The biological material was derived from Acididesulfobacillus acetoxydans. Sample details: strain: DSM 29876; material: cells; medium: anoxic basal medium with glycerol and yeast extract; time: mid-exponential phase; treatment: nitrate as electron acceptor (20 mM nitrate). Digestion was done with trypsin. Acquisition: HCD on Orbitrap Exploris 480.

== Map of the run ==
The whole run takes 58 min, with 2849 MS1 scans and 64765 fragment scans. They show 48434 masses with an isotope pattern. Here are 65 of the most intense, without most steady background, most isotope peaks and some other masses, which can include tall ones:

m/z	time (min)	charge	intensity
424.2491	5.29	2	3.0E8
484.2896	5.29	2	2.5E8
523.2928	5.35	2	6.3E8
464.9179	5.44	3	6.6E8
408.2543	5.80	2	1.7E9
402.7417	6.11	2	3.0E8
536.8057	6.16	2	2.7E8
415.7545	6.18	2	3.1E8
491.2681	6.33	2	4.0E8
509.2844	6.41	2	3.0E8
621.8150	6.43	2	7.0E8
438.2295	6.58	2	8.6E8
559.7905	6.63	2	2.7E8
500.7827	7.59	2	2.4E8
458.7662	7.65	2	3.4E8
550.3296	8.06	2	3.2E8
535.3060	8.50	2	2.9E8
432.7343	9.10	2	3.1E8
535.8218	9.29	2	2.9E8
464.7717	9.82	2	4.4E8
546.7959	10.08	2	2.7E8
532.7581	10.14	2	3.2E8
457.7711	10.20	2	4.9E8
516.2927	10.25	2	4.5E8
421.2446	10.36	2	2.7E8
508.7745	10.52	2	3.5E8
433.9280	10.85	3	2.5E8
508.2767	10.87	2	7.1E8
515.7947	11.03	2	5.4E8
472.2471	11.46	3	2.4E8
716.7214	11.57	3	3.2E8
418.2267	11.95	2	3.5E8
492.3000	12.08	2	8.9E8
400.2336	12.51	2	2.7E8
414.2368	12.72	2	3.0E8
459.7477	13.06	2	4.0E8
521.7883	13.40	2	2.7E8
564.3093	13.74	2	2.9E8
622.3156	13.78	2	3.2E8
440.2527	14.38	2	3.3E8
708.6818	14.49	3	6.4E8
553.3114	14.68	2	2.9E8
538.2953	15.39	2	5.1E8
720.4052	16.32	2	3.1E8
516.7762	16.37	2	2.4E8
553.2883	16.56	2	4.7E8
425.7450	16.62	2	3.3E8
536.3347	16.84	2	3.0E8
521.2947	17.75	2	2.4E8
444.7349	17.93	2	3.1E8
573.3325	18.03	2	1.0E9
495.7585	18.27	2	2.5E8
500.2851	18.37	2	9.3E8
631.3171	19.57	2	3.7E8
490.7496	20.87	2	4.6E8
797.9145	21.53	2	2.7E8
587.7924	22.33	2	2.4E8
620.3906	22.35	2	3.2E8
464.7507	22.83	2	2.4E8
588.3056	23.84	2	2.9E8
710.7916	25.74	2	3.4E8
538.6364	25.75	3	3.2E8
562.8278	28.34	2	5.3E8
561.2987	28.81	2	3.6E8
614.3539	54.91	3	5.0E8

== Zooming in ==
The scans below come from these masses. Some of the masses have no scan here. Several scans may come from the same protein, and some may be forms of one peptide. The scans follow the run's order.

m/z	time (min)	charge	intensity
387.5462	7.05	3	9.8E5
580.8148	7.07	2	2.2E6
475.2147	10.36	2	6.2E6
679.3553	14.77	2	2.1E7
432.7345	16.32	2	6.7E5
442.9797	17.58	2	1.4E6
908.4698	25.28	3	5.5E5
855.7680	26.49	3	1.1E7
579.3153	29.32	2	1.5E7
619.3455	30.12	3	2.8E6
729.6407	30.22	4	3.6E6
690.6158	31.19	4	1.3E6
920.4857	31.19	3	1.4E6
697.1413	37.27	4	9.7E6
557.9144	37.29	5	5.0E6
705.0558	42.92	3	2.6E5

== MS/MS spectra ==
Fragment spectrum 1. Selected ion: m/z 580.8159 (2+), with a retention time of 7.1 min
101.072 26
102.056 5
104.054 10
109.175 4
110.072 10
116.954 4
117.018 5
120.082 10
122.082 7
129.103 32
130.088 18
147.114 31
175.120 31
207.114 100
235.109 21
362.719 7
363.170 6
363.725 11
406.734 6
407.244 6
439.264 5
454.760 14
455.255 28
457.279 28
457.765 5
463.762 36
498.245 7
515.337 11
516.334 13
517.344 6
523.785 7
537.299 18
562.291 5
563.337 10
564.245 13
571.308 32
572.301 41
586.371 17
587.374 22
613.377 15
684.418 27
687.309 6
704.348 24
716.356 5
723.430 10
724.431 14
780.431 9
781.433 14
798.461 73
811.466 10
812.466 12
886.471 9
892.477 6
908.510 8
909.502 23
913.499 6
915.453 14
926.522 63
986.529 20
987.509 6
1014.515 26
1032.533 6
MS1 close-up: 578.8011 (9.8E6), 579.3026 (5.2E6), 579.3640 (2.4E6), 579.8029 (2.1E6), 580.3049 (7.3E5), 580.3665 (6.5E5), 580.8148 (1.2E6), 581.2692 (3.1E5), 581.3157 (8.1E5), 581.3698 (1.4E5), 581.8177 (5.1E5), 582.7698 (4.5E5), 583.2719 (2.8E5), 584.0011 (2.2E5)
Candidate peptides:
* SFQNARPGGVK	firm, 99%
Protein: Amidohydrolase family (DEACI_1470, A0A8S0XW52)
Ions assigned: 147.114 y1 +K | 457.279 y5 | 613.377 y6 +R | 684.418 y7 +A | 798.461 y8 +N | 926.522 y9 +Q | 463.762 y9 2+ | 537.299 y10 2+ +F | 235.109 b2 +SF | 363.170 b3 +Q | 704.348 b6 +NAR | 915.453 b9 +PGG | 1014.515 b10 +V | 129.103 y1-H2O | 130.088 y1-NH3 | 781.433 y8-NH3 | 909.502 y9-NH3 | 455.255 y9-NH3 2+ | 207.114 a2 | 572.301 precursor-NH3 2+ | 101.072 immonium Q | 120.082 immonium F

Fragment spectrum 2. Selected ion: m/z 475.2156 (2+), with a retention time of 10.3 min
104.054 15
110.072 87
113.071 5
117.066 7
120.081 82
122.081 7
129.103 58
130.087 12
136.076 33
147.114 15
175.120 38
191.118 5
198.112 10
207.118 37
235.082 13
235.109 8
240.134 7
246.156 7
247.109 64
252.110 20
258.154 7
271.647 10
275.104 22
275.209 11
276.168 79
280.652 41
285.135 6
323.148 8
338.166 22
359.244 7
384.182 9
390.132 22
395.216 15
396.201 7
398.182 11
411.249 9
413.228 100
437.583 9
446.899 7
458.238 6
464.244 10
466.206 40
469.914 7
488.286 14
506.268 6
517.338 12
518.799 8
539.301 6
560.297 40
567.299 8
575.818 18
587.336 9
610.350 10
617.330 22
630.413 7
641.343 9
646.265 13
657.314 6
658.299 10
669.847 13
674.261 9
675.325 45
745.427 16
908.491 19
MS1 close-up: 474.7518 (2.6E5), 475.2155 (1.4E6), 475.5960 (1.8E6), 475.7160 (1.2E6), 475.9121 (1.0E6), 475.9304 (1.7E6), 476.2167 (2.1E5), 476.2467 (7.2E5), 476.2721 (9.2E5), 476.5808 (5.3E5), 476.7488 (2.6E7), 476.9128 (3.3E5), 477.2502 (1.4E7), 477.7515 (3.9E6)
Candidate peptides:
* [Glu->pyro-Glu]-EYDFHTR	fair, 75%
Protein: UDP-N-acetyl-D-glucosamine 6-dehydrogenase (DEACI_0263, A0A8S0XUQ6), if the peptide is right
Ions assigned: 175.120 y1 +R | 276.168 y2 +T | 413.228 y3 +H | 560.297 y4 +F | 280.652 y4 2+ | 675.325 y5 +D | 338.166 y5 2+ | 275.104 b2 +[Glu->pyro-Glu]-EY | 390.132 b3 +D | 674.261 b5 +FH | 258.154 y2-H2O | 395.216 y3-H2O | 396.201 y3-NH3 | 271.647 y4-H2O 2+ | 657.314 y5-H2O | 658.299 y5-NH3 | 247.109 a2 | 646.265 a5 | 466.206 precursor-H2O 2+ | 285.135 int. FH | 110.072 immonium H | 120.081 immonium F | 136.076 immonium Y

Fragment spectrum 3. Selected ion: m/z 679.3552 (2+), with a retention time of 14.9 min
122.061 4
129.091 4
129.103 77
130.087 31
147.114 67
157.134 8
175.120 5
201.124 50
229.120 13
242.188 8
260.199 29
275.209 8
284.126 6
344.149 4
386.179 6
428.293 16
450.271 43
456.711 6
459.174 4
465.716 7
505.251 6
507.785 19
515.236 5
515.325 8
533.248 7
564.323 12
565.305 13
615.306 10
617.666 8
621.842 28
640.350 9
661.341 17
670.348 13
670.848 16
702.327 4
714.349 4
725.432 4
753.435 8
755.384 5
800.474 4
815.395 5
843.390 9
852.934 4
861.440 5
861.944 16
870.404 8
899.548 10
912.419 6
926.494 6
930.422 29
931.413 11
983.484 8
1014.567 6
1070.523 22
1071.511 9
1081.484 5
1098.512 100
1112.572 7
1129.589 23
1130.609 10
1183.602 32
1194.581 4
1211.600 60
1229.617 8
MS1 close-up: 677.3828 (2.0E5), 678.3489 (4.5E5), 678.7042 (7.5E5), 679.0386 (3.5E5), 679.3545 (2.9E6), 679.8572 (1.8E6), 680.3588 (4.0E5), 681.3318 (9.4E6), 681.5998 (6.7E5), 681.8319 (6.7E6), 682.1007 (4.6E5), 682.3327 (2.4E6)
Candidate peptides:
* DIDDVRESPALK	firm, 99%
Protein: UDP-N-acetyl-D-glucosamine 6-dehydrogenase (DEACI_0263, A0A8S0XUQ6)
Ions assigned: 147.114 y1 +K | 260.199 y2 +L | 428.293 y4 +PA | 515.325 y5 +S | 800.474 y7 +RE | 899.548 y8 +V | 450.271 y8 2+ | 1014.567 y9 +D | 507.785 y9 2+ | 1129.589 y10 +D | 565.305 y10 2+ | 621.842 y11 2+ +I | 229.120 b2 +DI | 344.149 b3 +D | 459.174 b4 +D | 714.349 b6 +VR | 843.390 b7 +E | 930.422 b8 +S | 465.716 b8 2+ | 1098.512 b10 +PA | 1211.600 b11 +L | 129.103 y1-H2O | 130.087 y1-NH3 | 242.188 y2-H2O | 1112.572 y10-NH3 | 912.419 b8-H2O | 456.711 b8-H2O 2+ | 1081.484 b10-NH3 | 1194.581 b11-NH3 | 201.124 a2 | 815.395 a7 | 1070.523 a10 | 1183.602 a11 | 670.348 precursor-H2O 2+ | 670.848 precursor-NH3 2+

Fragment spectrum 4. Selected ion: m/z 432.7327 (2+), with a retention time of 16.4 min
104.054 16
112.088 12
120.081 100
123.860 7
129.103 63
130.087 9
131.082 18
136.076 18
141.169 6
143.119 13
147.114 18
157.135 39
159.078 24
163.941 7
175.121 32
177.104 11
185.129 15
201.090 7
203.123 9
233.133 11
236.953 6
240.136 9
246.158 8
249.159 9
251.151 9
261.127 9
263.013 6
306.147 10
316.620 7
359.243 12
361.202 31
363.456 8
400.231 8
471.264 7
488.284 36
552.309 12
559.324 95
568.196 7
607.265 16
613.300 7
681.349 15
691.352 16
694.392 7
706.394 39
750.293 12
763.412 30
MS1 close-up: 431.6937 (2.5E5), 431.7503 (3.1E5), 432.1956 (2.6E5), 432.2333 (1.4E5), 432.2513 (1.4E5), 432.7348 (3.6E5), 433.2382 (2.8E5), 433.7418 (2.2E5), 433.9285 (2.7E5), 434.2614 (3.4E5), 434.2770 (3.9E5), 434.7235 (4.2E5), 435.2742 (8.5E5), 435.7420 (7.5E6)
Candidate peptides:
* TGFAEIAR	firm, 99%
Protein: histidine kinase (DEACI_2921, A0A8S0X687)
Ions assigned: 175.121 y1 +R | 246.158 y2 +A | 359.243 y3 +I | 488.284 y4 +E | 559.324 y5 +A | 706.394 y6 +F | 763.412 y7 +G | 159.078 b2 +TG | 306.147 b3 +F | 471.264 y4-NH3 | 131.082 a2 | 157.135 int. IA-CO | 185.129 int. IA | 201.090 int. AE | 112.088 immonium R-NH3 | 120.081 immonium F

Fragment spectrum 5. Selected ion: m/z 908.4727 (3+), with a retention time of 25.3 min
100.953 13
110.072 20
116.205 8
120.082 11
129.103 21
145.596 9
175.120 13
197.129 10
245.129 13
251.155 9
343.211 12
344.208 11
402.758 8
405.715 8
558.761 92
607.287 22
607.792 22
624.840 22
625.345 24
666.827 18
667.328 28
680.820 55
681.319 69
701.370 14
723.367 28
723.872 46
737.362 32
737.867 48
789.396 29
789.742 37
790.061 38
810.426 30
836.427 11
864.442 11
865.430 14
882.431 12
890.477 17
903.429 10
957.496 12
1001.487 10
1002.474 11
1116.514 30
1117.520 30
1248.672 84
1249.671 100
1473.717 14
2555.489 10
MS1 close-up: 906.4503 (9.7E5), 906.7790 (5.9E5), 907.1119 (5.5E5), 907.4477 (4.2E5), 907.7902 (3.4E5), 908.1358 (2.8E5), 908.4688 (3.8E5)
Candidate peptides:
* REGATVSYHDPFIPVIEPHGGSTVR isolated at M+2	good, 90%
Protein: UDP-N-acetyl-D-glucosamine 6-dehydrogenase (DEACI_0263, A0A8S0XUQ6)
Ions assigned: 175.120 y1 +R | 810.426 y8 | 405.715 y8 2+ | 1248.672 y12 | 624.840 y12 2+ | 701.370 b7 | 1001.487 b9 +YH | 1116.514 b10 +D | 558.761 b10 2+ | 607.287 b11 2+ +P | 680.820 b12 2+ +F | 1473.717 b13 +I | 737.362 b13 2+ | 110.072 immonium H | 120.082 immonium F | 607.792 b11 2+ iso1 | 625.345 y12 2+ iso1 | 681.319 b12 2+ iso1 | 737.867 b13 2+ iso1 | 1117.520 b10 iso1 | 1249.671 y12 iso1

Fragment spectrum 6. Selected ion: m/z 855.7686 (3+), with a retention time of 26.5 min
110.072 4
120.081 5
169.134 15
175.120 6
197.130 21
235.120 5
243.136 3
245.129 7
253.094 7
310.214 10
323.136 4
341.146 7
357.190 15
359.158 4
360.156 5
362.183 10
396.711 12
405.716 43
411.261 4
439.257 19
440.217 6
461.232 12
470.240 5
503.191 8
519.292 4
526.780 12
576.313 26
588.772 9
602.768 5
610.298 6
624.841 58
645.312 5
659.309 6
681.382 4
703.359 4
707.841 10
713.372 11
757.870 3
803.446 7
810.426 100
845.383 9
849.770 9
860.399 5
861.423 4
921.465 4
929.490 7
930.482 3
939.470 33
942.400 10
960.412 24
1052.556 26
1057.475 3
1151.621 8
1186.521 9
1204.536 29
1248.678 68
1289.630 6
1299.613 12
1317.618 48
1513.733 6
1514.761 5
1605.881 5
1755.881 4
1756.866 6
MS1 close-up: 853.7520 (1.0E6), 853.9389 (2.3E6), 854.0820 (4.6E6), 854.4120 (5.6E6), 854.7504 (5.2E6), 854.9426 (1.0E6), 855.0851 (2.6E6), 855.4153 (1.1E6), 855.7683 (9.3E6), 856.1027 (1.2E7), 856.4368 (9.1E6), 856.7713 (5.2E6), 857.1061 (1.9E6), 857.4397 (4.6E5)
Candidate peptides:
* EGATVSYHDPFIPVIEPHGGSTVR	firm, 99%
Protein: UDP-N-acetyl-D-glucosamine 6-dehydrogenase (DEACI_0263, A0A8S0XUQ6)
Ions assigned: 175.120 y1 +R | 519.292 y5 | 576.313 y6 +G | 713.372 y7 +H | 357.190 y7 2+ | 810.426 y8 +P | 405.716 y8 2+ | 939.470 y9 +E | 470.240 y9 2+ | 1052.556 y10 +I | 526.780 y10 2+ | 1151.621 y11 +V | 1248.678 y12 +P | 624.841 y12 2+ | 681.382 y13 2+ +I | 1605.881 y15 +PF | 803.446 y15 2+ | 929.490 y17 2+ +HD | 359.158 b4 | 845.383 b8 | 960.412 b9 +D | 1204.536 b11 +PF | 602.768 b11 2+ | 1317.618 b12 +I | 659.309 b12 2+ | 707.841 b13 2+ +P | 1513.733 b14 +V | 1755.881 b16 +IE | 396.711 y8-H2O 2+ | 921.465 y9-H2O | 461.232 y9-H2O 2+ | 341.146 b4-H2O | 440.217 b5-H2O | 942.400 b9-H2O | 1186.521 b11-H2O | 1299.613 b12-H2O | 1289.630 a12 | 849.770 precursor-H2O 3+ | 169.134 int. PV-CO | 197.130 int. PV | 235.120 int. PH | 243.136 int. IE | 245.129 int. PF | 253.094 int. HD | 310.214 int. IPV | 360.156 int. DPF | 439.257 int. PVIE | 503.191 int. SYHD | 110.072 immonium H | 120.081 immonium F

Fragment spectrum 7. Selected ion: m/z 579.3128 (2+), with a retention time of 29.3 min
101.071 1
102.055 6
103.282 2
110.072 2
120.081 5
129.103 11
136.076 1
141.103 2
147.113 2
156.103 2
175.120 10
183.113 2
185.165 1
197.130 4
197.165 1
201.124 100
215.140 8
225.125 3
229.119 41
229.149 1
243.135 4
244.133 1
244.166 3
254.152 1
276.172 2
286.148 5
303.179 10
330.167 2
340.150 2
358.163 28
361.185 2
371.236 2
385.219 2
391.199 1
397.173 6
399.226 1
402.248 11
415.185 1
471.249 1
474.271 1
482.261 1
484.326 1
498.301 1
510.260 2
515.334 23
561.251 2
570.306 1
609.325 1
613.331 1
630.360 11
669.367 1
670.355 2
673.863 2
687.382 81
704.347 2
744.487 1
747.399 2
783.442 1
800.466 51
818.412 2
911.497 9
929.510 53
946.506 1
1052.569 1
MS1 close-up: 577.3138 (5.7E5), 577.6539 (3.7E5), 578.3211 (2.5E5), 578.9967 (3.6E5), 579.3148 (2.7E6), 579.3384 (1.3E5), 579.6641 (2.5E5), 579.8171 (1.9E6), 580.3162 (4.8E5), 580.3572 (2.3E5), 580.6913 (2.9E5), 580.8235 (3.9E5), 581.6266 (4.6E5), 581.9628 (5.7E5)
Candidate peptides:
* DIELGDLVQR	firm, 99%
Protein: UDP-N-acetyl-D-glucosamine 6-dehydrogenase (DEACI_0263, A0A8S0XUQ6)
Ions assigned: 175.120 y1 +R | 303.179 y2 +Q | 402.248 y3 +V | 515.334 y4 +L | 630.360 y5 +D | 687.382 y6 +G | 800.466 y7 +L | 929.510 y8 +E | 229.119 b2 +DI | 358.163 b3 +E | 471.249 b4 +L | 385.219 y3-NH3 | 498.301 y4-NH3 | 613.331 y5-NH3 | 669.367 y6-H2O | 670.355 y6-NH3 | 783.442 y7-NH3 | 911.497 y8-H2O | 340.150 b3-H2O | 510.260 b5-H2O | 201.124 a2 | 330.167 a3 | 570.306 precursor-H2O 2+ | 215.140 int. IE-CO | 225.125 int. IE-H2O | 243.135 int. IE | 399.226 int. LGDL | 415.185 int. ELGD | 101.071 immonium Q | 102.055 immonium E

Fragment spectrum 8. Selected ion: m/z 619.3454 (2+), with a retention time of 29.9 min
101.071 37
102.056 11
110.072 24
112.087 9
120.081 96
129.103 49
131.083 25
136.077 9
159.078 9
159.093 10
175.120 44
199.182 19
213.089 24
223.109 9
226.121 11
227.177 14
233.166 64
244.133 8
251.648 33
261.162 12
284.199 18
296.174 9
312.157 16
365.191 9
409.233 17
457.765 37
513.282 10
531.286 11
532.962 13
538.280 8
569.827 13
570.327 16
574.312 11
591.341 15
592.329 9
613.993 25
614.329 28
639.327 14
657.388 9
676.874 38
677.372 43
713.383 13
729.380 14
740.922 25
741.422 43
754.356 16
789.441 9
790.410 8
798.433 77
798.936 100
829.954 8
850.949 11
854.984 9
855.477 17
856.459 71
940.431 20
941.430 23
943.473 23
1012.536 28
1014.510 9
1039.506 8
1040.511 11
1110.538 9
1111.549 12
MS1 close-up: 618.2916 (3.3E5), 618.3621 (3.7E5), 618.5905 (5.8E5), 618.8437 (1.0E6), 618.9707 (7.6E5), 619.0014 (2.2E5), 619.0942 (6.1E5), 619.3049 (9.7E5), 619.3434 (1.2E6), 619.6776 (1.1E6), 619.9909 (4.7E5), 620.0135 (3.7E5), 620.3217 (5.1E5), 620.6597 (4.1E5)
Candidate peptides: unknown

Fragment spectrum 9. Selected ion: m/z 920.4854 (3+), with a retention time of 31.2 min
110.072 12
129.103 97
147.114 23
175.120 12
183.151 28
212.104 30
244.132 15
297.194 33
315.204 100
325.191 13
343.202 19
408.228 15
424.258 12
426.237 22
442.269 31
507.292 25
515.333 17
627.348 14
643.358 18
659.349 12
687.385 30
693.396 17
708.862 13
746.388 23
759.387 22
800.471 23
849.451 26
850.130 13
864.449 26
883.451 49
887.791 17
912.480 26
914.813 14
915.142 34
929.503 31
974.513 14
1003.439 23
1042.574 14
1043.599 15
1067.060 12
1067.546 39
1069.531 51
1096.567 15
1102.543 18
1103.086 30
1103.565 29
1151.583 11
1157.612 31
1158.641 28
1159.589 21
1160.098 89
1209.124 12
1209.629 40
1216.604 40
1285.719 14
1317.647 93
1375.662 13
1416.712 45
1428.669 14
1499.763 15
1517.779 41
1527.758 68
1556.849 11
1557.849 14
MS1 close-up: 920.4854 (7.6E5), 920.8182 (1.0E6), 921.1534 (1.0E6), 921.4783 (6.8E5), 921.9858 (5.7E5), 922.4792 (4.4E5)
Relative to scan 7, this peptide measures about 1601.82 Da heavier. Shared peaks include scan 7's y1, y4, y6, y7 and y8.
Candidate peptides:
* VDKVNAGENYIGDVKDIELGDLVQR	firm, 99%
Protein: UDP-N-acetyl-D-glucosamine 6-dehydrogenase (DEACI_0263, A0A8S0XUQ6)
Ions assigned: 175.120 y1 +R | 515.333 y4 +LVQ | 687.385 y6 +GD | 800.471 y7 +L | 929.503 y8 +E | 1042.574 y9 +I | 1157.612 y10 +D | 1285.719 y11 +K | 643.358 y11 2+ | 1556.849 y14 +GDV | 1067.060 y19 2+ | 1102.543 y20 2+ +A | 1159.589 y21 2+ +N | 1209.124 y22 2+ +V | 343.202 b3 +VDK | 442.269 b4 +V | 627.348 b6 +NA | 1375.662 b13 | 912.480 y8-NH3 | 325.191 b3-H2O | 424.258 b4-H2O | 315.204 a3 | 914.813 precursor-NH3 3+ | 915.142 precursor-NH3 3+ iso1 | 1557.849 y14 iso1

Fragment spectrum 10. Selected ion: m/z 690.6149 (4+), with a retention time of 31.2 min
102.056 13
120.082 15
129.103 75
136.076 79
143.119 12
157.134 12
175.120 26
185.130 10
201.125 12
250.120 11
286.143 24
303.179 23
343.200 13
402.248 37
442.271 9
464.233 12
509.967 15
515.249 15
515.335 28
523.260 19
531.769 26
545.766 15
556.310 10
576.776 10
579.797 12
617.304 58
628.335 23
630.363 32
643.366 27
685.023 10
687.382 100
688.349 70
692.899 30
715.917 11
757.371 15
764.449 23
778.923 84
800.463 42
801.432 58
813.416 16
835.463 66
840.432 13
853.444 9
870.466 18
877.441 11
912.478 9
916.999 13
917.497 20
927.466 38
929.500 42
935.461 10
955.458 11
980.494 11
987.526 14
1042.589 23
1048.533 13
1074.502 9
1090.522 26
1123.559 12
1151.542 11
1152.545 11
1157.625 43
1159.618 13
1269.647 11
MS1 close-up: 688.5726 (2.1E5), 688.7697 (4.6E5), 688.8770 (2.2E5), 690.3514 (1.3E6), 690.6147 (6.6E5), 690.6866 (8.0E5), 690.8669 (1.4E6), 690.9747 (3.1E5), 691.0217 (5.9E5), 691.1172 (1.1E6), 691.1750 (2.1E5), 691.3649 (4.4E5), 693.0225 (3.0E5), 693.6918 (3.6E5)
The same neutral mass as scan 9, in a different charge state and at about the same time. Recurring here: scan 9's y1, y4, y6, y7, y8, y9, y10 and y11 2+.
Candidate peptides:
* VDKVNAGENYIGDVKDIELGDLVQR	firm, 99%
Protein: UDP-N-acetyl-D-glucosamine 6-dehydrogenase (DEACI_0263, A0A8S0XUQ6)
Ions assigned: 175.120 y1 +R | 303.179 y2 +Q | 402.248 y3 +V | 515.335 y4 +L | 630.363 y5 +D | 687.382 y6 +G | 800.463 y7 +L | 929.500 y8 +E | 1042.589 y9 +I | 1157.625 y10 +D | 643.366 y11 2+ +K | 692.899 y12 2+ +V | 778.923 y14 2+ +GD | 835.463 y15 2+ +I | 916.999 y16 2+ +Y | 343.200 b3 +VDK | 442.271 b4 +V | 556.310 b5 +N | 813.416 b8 +AGE | 927.466 b9 +N | 464.233 b9 2+ | 1090.522 b10 +Y | 545.766 b10 2+ | 980.494 b18 2+ | 912.478 y8-NH3 | 286.143 int. IGD | 102.056 immonium E | 136.076 immonium Y | 917.497 y16 2+ iso1

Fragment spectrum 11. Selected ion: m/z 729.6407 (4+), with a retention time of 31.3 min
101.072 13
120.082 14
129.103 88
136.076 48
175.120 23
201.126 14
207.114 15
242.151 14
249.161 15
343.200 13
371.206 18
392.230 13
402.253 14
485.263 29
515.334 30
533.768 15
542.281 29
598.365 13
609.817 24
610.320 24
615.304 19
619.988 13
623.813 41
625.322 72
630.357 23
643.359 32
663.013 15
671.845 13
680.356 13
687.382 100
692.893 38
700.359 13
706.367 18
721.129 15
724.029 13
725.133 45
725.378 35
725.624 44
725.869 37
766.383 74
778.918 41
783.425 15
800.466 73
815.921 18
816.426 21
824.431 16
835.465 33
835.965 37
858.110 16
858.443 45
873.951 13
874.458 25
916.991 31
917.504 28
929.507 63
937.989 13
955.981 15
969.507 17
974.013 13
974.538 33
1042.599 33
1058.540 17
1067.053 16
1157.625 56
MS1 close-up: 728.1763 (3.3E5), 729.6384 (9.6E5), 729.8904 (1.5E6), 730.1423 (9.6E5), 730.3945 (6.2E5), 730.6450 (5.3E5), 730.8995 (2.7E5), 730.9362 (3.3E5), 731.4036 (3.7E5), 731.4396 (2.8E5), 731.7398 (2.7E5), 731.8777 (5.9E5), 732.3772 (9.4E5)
Against scan 9, the neutral mass is about 156.10 Da heavier. Recurring here: scan 9's y1, y4, y6, y7, y8, y10, y11 2+ and y19 2+. Moved by the same mass: that scan's b4 to 598.365 (b5 here).
Candidate peptides:
* RVDKVNAGENYIGDVKDIELGDLVQR	firm, 99%
Protein: UDP-N-acetyl-D-glucosamine 6-dehydrogenase (DEACI_0263, A0A8S0XUQ6)
Ions assigned: 175.120 y1 +R | 402.253 y3 +VQ | 515.334 y4 +L | 630.357 y5 +D | 687.382 y6 +G | 800.466 y7 +L | 929.507 y8 +E | 1042.599 y9 +I | 1157.625 y10 +D | 643.359 y11 2+ +K | 692.893 y12 2+ +V | 778.918 y14 2+ +GD | 835.465 y15 2+ +I | 916.991 y16 2+ +Y | 974.013 y17 2+ +N | 1067.053 y19 2+ +GE | 371.206 b3 +RVD | 598.365 b5 +KV | 392.230 b7 2+ +NA | 969.507 b9 +GE | 485.263 b9 2+ | 542.281 b10 2+ +N | 623.813 b11 2+ +Y | 680.356 b12 2+ +I | 766.383 b14 2+ +GD | 815.921 b15 2+ +V | 625.322 b17 3+ +KD | 663.013 b18 3+ +I | 1058.540 b19 2+ +E | 783.425 y7-NH3 | 120.082 b2-NH3 2+ | 533.768 b10-NH3 2+ | 615.304 b11-NH3 2+ | 671.845 b12-NH3 2+ | 700.359 b13-NH3 2+ | 725.133 precursor-H2O 4+ | 725.378 precursor-NH3 4+ | 343.200 int. VDK | 101.072 immonium Q | 136.076 immonium Y | 725.624 precursor-NH3 4+ iso1 | 725.869 precursor-NH3 4+ iso2 | 816.426 b15 2+ iso1 | 835.965 y15 2+ iso1

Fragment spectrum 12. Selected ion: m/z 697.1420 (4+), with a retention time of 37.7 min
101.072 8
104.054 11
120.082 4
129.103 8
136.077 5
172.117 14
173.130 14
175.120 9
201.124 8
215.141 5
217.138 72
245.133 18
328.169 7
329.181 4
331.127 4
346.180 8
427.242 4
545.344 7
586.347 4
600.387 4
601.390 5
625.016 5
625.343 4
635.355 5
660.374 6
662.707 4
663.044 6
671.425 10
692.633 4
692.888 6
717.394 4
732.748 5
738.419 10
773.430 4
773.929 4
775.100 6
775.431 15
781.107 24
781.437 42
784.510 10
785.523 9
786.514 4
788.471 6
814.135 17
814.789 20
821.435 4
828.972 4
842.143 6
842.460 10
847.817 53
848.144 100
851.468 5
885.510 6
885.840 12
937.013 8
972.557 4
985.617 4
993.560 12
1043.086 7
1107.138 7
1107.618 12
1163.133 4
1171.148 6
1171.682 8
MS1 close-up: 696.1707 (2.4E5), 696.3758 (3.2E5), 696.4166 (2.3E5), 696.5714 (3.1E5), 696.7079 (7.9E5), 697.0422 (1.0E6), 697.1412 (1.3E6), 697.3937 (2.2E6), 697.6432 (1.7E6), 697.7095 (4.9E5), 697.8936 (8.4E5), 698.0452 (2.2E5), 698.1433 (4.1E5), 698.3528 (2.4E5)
Candidate peptides:
* MITVQQVITDRDTLAQALKDKIER	firm, 99%
Protein: UDP-N-acetyl-D-glucosamine 6-dehydrogenase (DEACI_0263, A0A8S0XUQ6)
Ions assigned: 175.120 y1 +R | 545.344 y4 +KIE | 660.374 y5 +D | 788.471 y6 +K | 1171.682 y10 | 586.347 y10 2+ | 828.972 y14 2+ | 937.013 y16 2+ +TD | 625.016 y16 3+ | 993.560 y17 2+ +I | 662.707 y17 3+ | 1043.086 y18 2+ +V | 1107.138 y19 2+ +Q | 738.419 y19 3+ | 1171.148 y20 2+ +Q | 781.107 y20 3+ | 814.135 y21 3+ +V | 847.817 y22 3+ +T | 885.510 y23 3+ +I | 245.133 b2 +MI | 346.180 b3 +T | 328.169 b3-H2O | 427.242 b4-H2O | 217.138 a2 | 692.633 precursor-H2O 4+ | 692.888 precursor-NH3 4+ | 173.130 int. TV-CO | 201.124 int. TV | 215.141 int. IT | 101.072 immonium Q | 104.054 immonium M | 663.044 y17 3+ iso1 | 781.437 y20 3+ iso1 | 848.144 y22 3+ iso1 | 885.840 y23 3+ iso1

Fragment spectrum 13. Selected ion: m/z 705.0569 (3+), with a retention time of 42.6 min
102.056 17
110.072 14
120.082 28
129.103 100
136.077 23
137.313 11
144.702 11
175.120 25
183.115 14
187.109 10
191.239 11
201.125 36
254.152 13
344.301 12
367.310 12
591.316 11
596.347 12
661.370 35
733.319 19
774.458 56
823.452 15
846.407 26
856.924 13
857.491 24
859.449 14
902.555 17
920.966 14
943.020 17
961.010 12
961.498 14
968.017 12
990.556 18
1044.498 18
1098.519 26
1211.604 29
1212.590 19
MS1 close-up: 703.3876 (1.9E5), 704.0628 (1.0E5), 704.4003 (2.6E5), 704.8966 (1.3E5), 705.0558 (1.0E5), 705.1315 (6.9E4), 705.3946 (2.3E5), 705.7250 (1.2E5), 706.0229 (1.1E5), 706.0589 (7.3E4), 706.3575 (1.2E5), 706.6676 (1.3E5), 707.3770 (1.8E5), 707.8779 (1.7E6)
Compared with scan 3, the neutral mass is about 755.45 Da heavier. The peaks in common include scan 3's b10 and b11. Moved by the same mass, divided by the ion's charge: scan 3's y1 to 902.555 (y7 here), y10 2+ to 943.020 (y16 2+ here).
Candidate peptides:
* DIDDVRESPALKIMELLR	good, 90%
Protein: UDP-N-acetyl-D-glucosamine 6-dehydrogenase (DEACI_0263, A0A8S0XUQ6)
Ions assigned: 175.120 y1 +R | 661.370 y5 | 774.458 y6 +I | 902.555 y7 +K | 943.020 y16 2+ | 1098.519 b10 | 1211.604 b11 +L | 856.924 b15 2+ | 990.556 y17-H2O 2+ | 961.010 b17-H2O 2+ | 961.498 b17-NH3 2+ | 201.125 a2 | 102.056 immonium E

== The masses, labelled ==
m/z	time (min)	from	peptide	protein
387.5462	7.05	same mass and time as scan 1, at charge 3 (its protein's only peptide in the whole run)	SFQNARPGGVK	Amidohydrolase family (A0A8S0XW52) (rests on one peptide)
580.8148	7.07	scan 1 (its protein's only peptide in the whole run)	SFQNARPGGVK	Amidohydrolase family (A0A8S0XW52) (rests on one peptide)
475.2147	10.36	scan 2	[Glu->pyro-Glu]-EYDFHTR (uncertain)	UDP-N-acetyl-D-glucosamine 6-dehydrogenase (A0A8S0XUQ6), if the peptide is right
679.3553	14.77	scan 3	DIDDVRESPALK	UDP-N-acetyl-D-glucosamine 6-dehydrogenase (A0A8S0XUQ6)
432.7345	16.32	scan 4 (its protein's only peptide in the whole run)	TGFAEIAR	histidine kinase (A0A8S0X687) (rests on one peptide)
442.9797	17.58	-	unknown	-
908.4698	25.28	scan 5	REGATVSYHDPFIPVIEPHGGSTVR isolated at M+2	UDP-N-acetyl-D-glucosamine 6-dehydrogenase (A0A8S0XUQ6)
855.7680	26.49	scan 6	EGATVSYHDPFIPVIEPHGGSTVR	UDP-N-acetyl-D-glucosamine 6-dehydrogenase (A0A8S0XUQ6)
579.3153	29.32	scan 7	DIELGDLVQR	UDP-N-acetyl-D-glucosamine 6-dehydrogenase (A0A8S0XUQ6)
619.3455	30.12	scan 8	unknown	-
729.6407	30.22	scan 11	RVDKVNAGENYIGDVKDIELGDLVQR	UDP-N-acetyl-D-glucosamine 6-dehydrogenase (A0A8S0XUQ6)
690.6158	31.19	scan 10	VDKVNAGENYIGDVKDIELGDLVQR	UDP-N-acetyl-D-glucosamine 6-dehydrogenase (A0A8S0XUQ6)
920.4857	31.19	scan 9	VDKVNAGENYIGDVKDIELGDLVQR	UDP-N-acetyl-D-glucosamine 6-dehydrogenase (A0A8S0XUQ6)
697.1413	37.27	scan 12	MITVQQVITDRDTLAQALKDKIER	UDP-N-acetyl-D-glucosamine 6-dehydrogenase (A0A8S0XUQ6)
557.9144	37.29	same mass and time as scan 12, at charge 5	MITVQQVITDRDTLAQALKDKIER	UDP-N-acetyl-D-glucosamine 6-dehydrogenase (A0A8S0XUQ6)
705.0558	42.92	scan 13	DIDDVRESPALKIMELLR	UDP-N-acetyl-D-glucosamine 6-dehydrogenase (A0A8S0XUQ6)

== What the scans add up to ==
- Scans 3, 5, 6, 7, 9, 10, 11, 12 and 13: 8 peptides of UDP-N-acetyl-D-glucosamine 6-dehydrogenase (DEACI_0263, A0A8S0XUQ6). These scans cover residues 1-24, 61-86 and 351-393 of its 451 residues. Scan 2 may belong here too.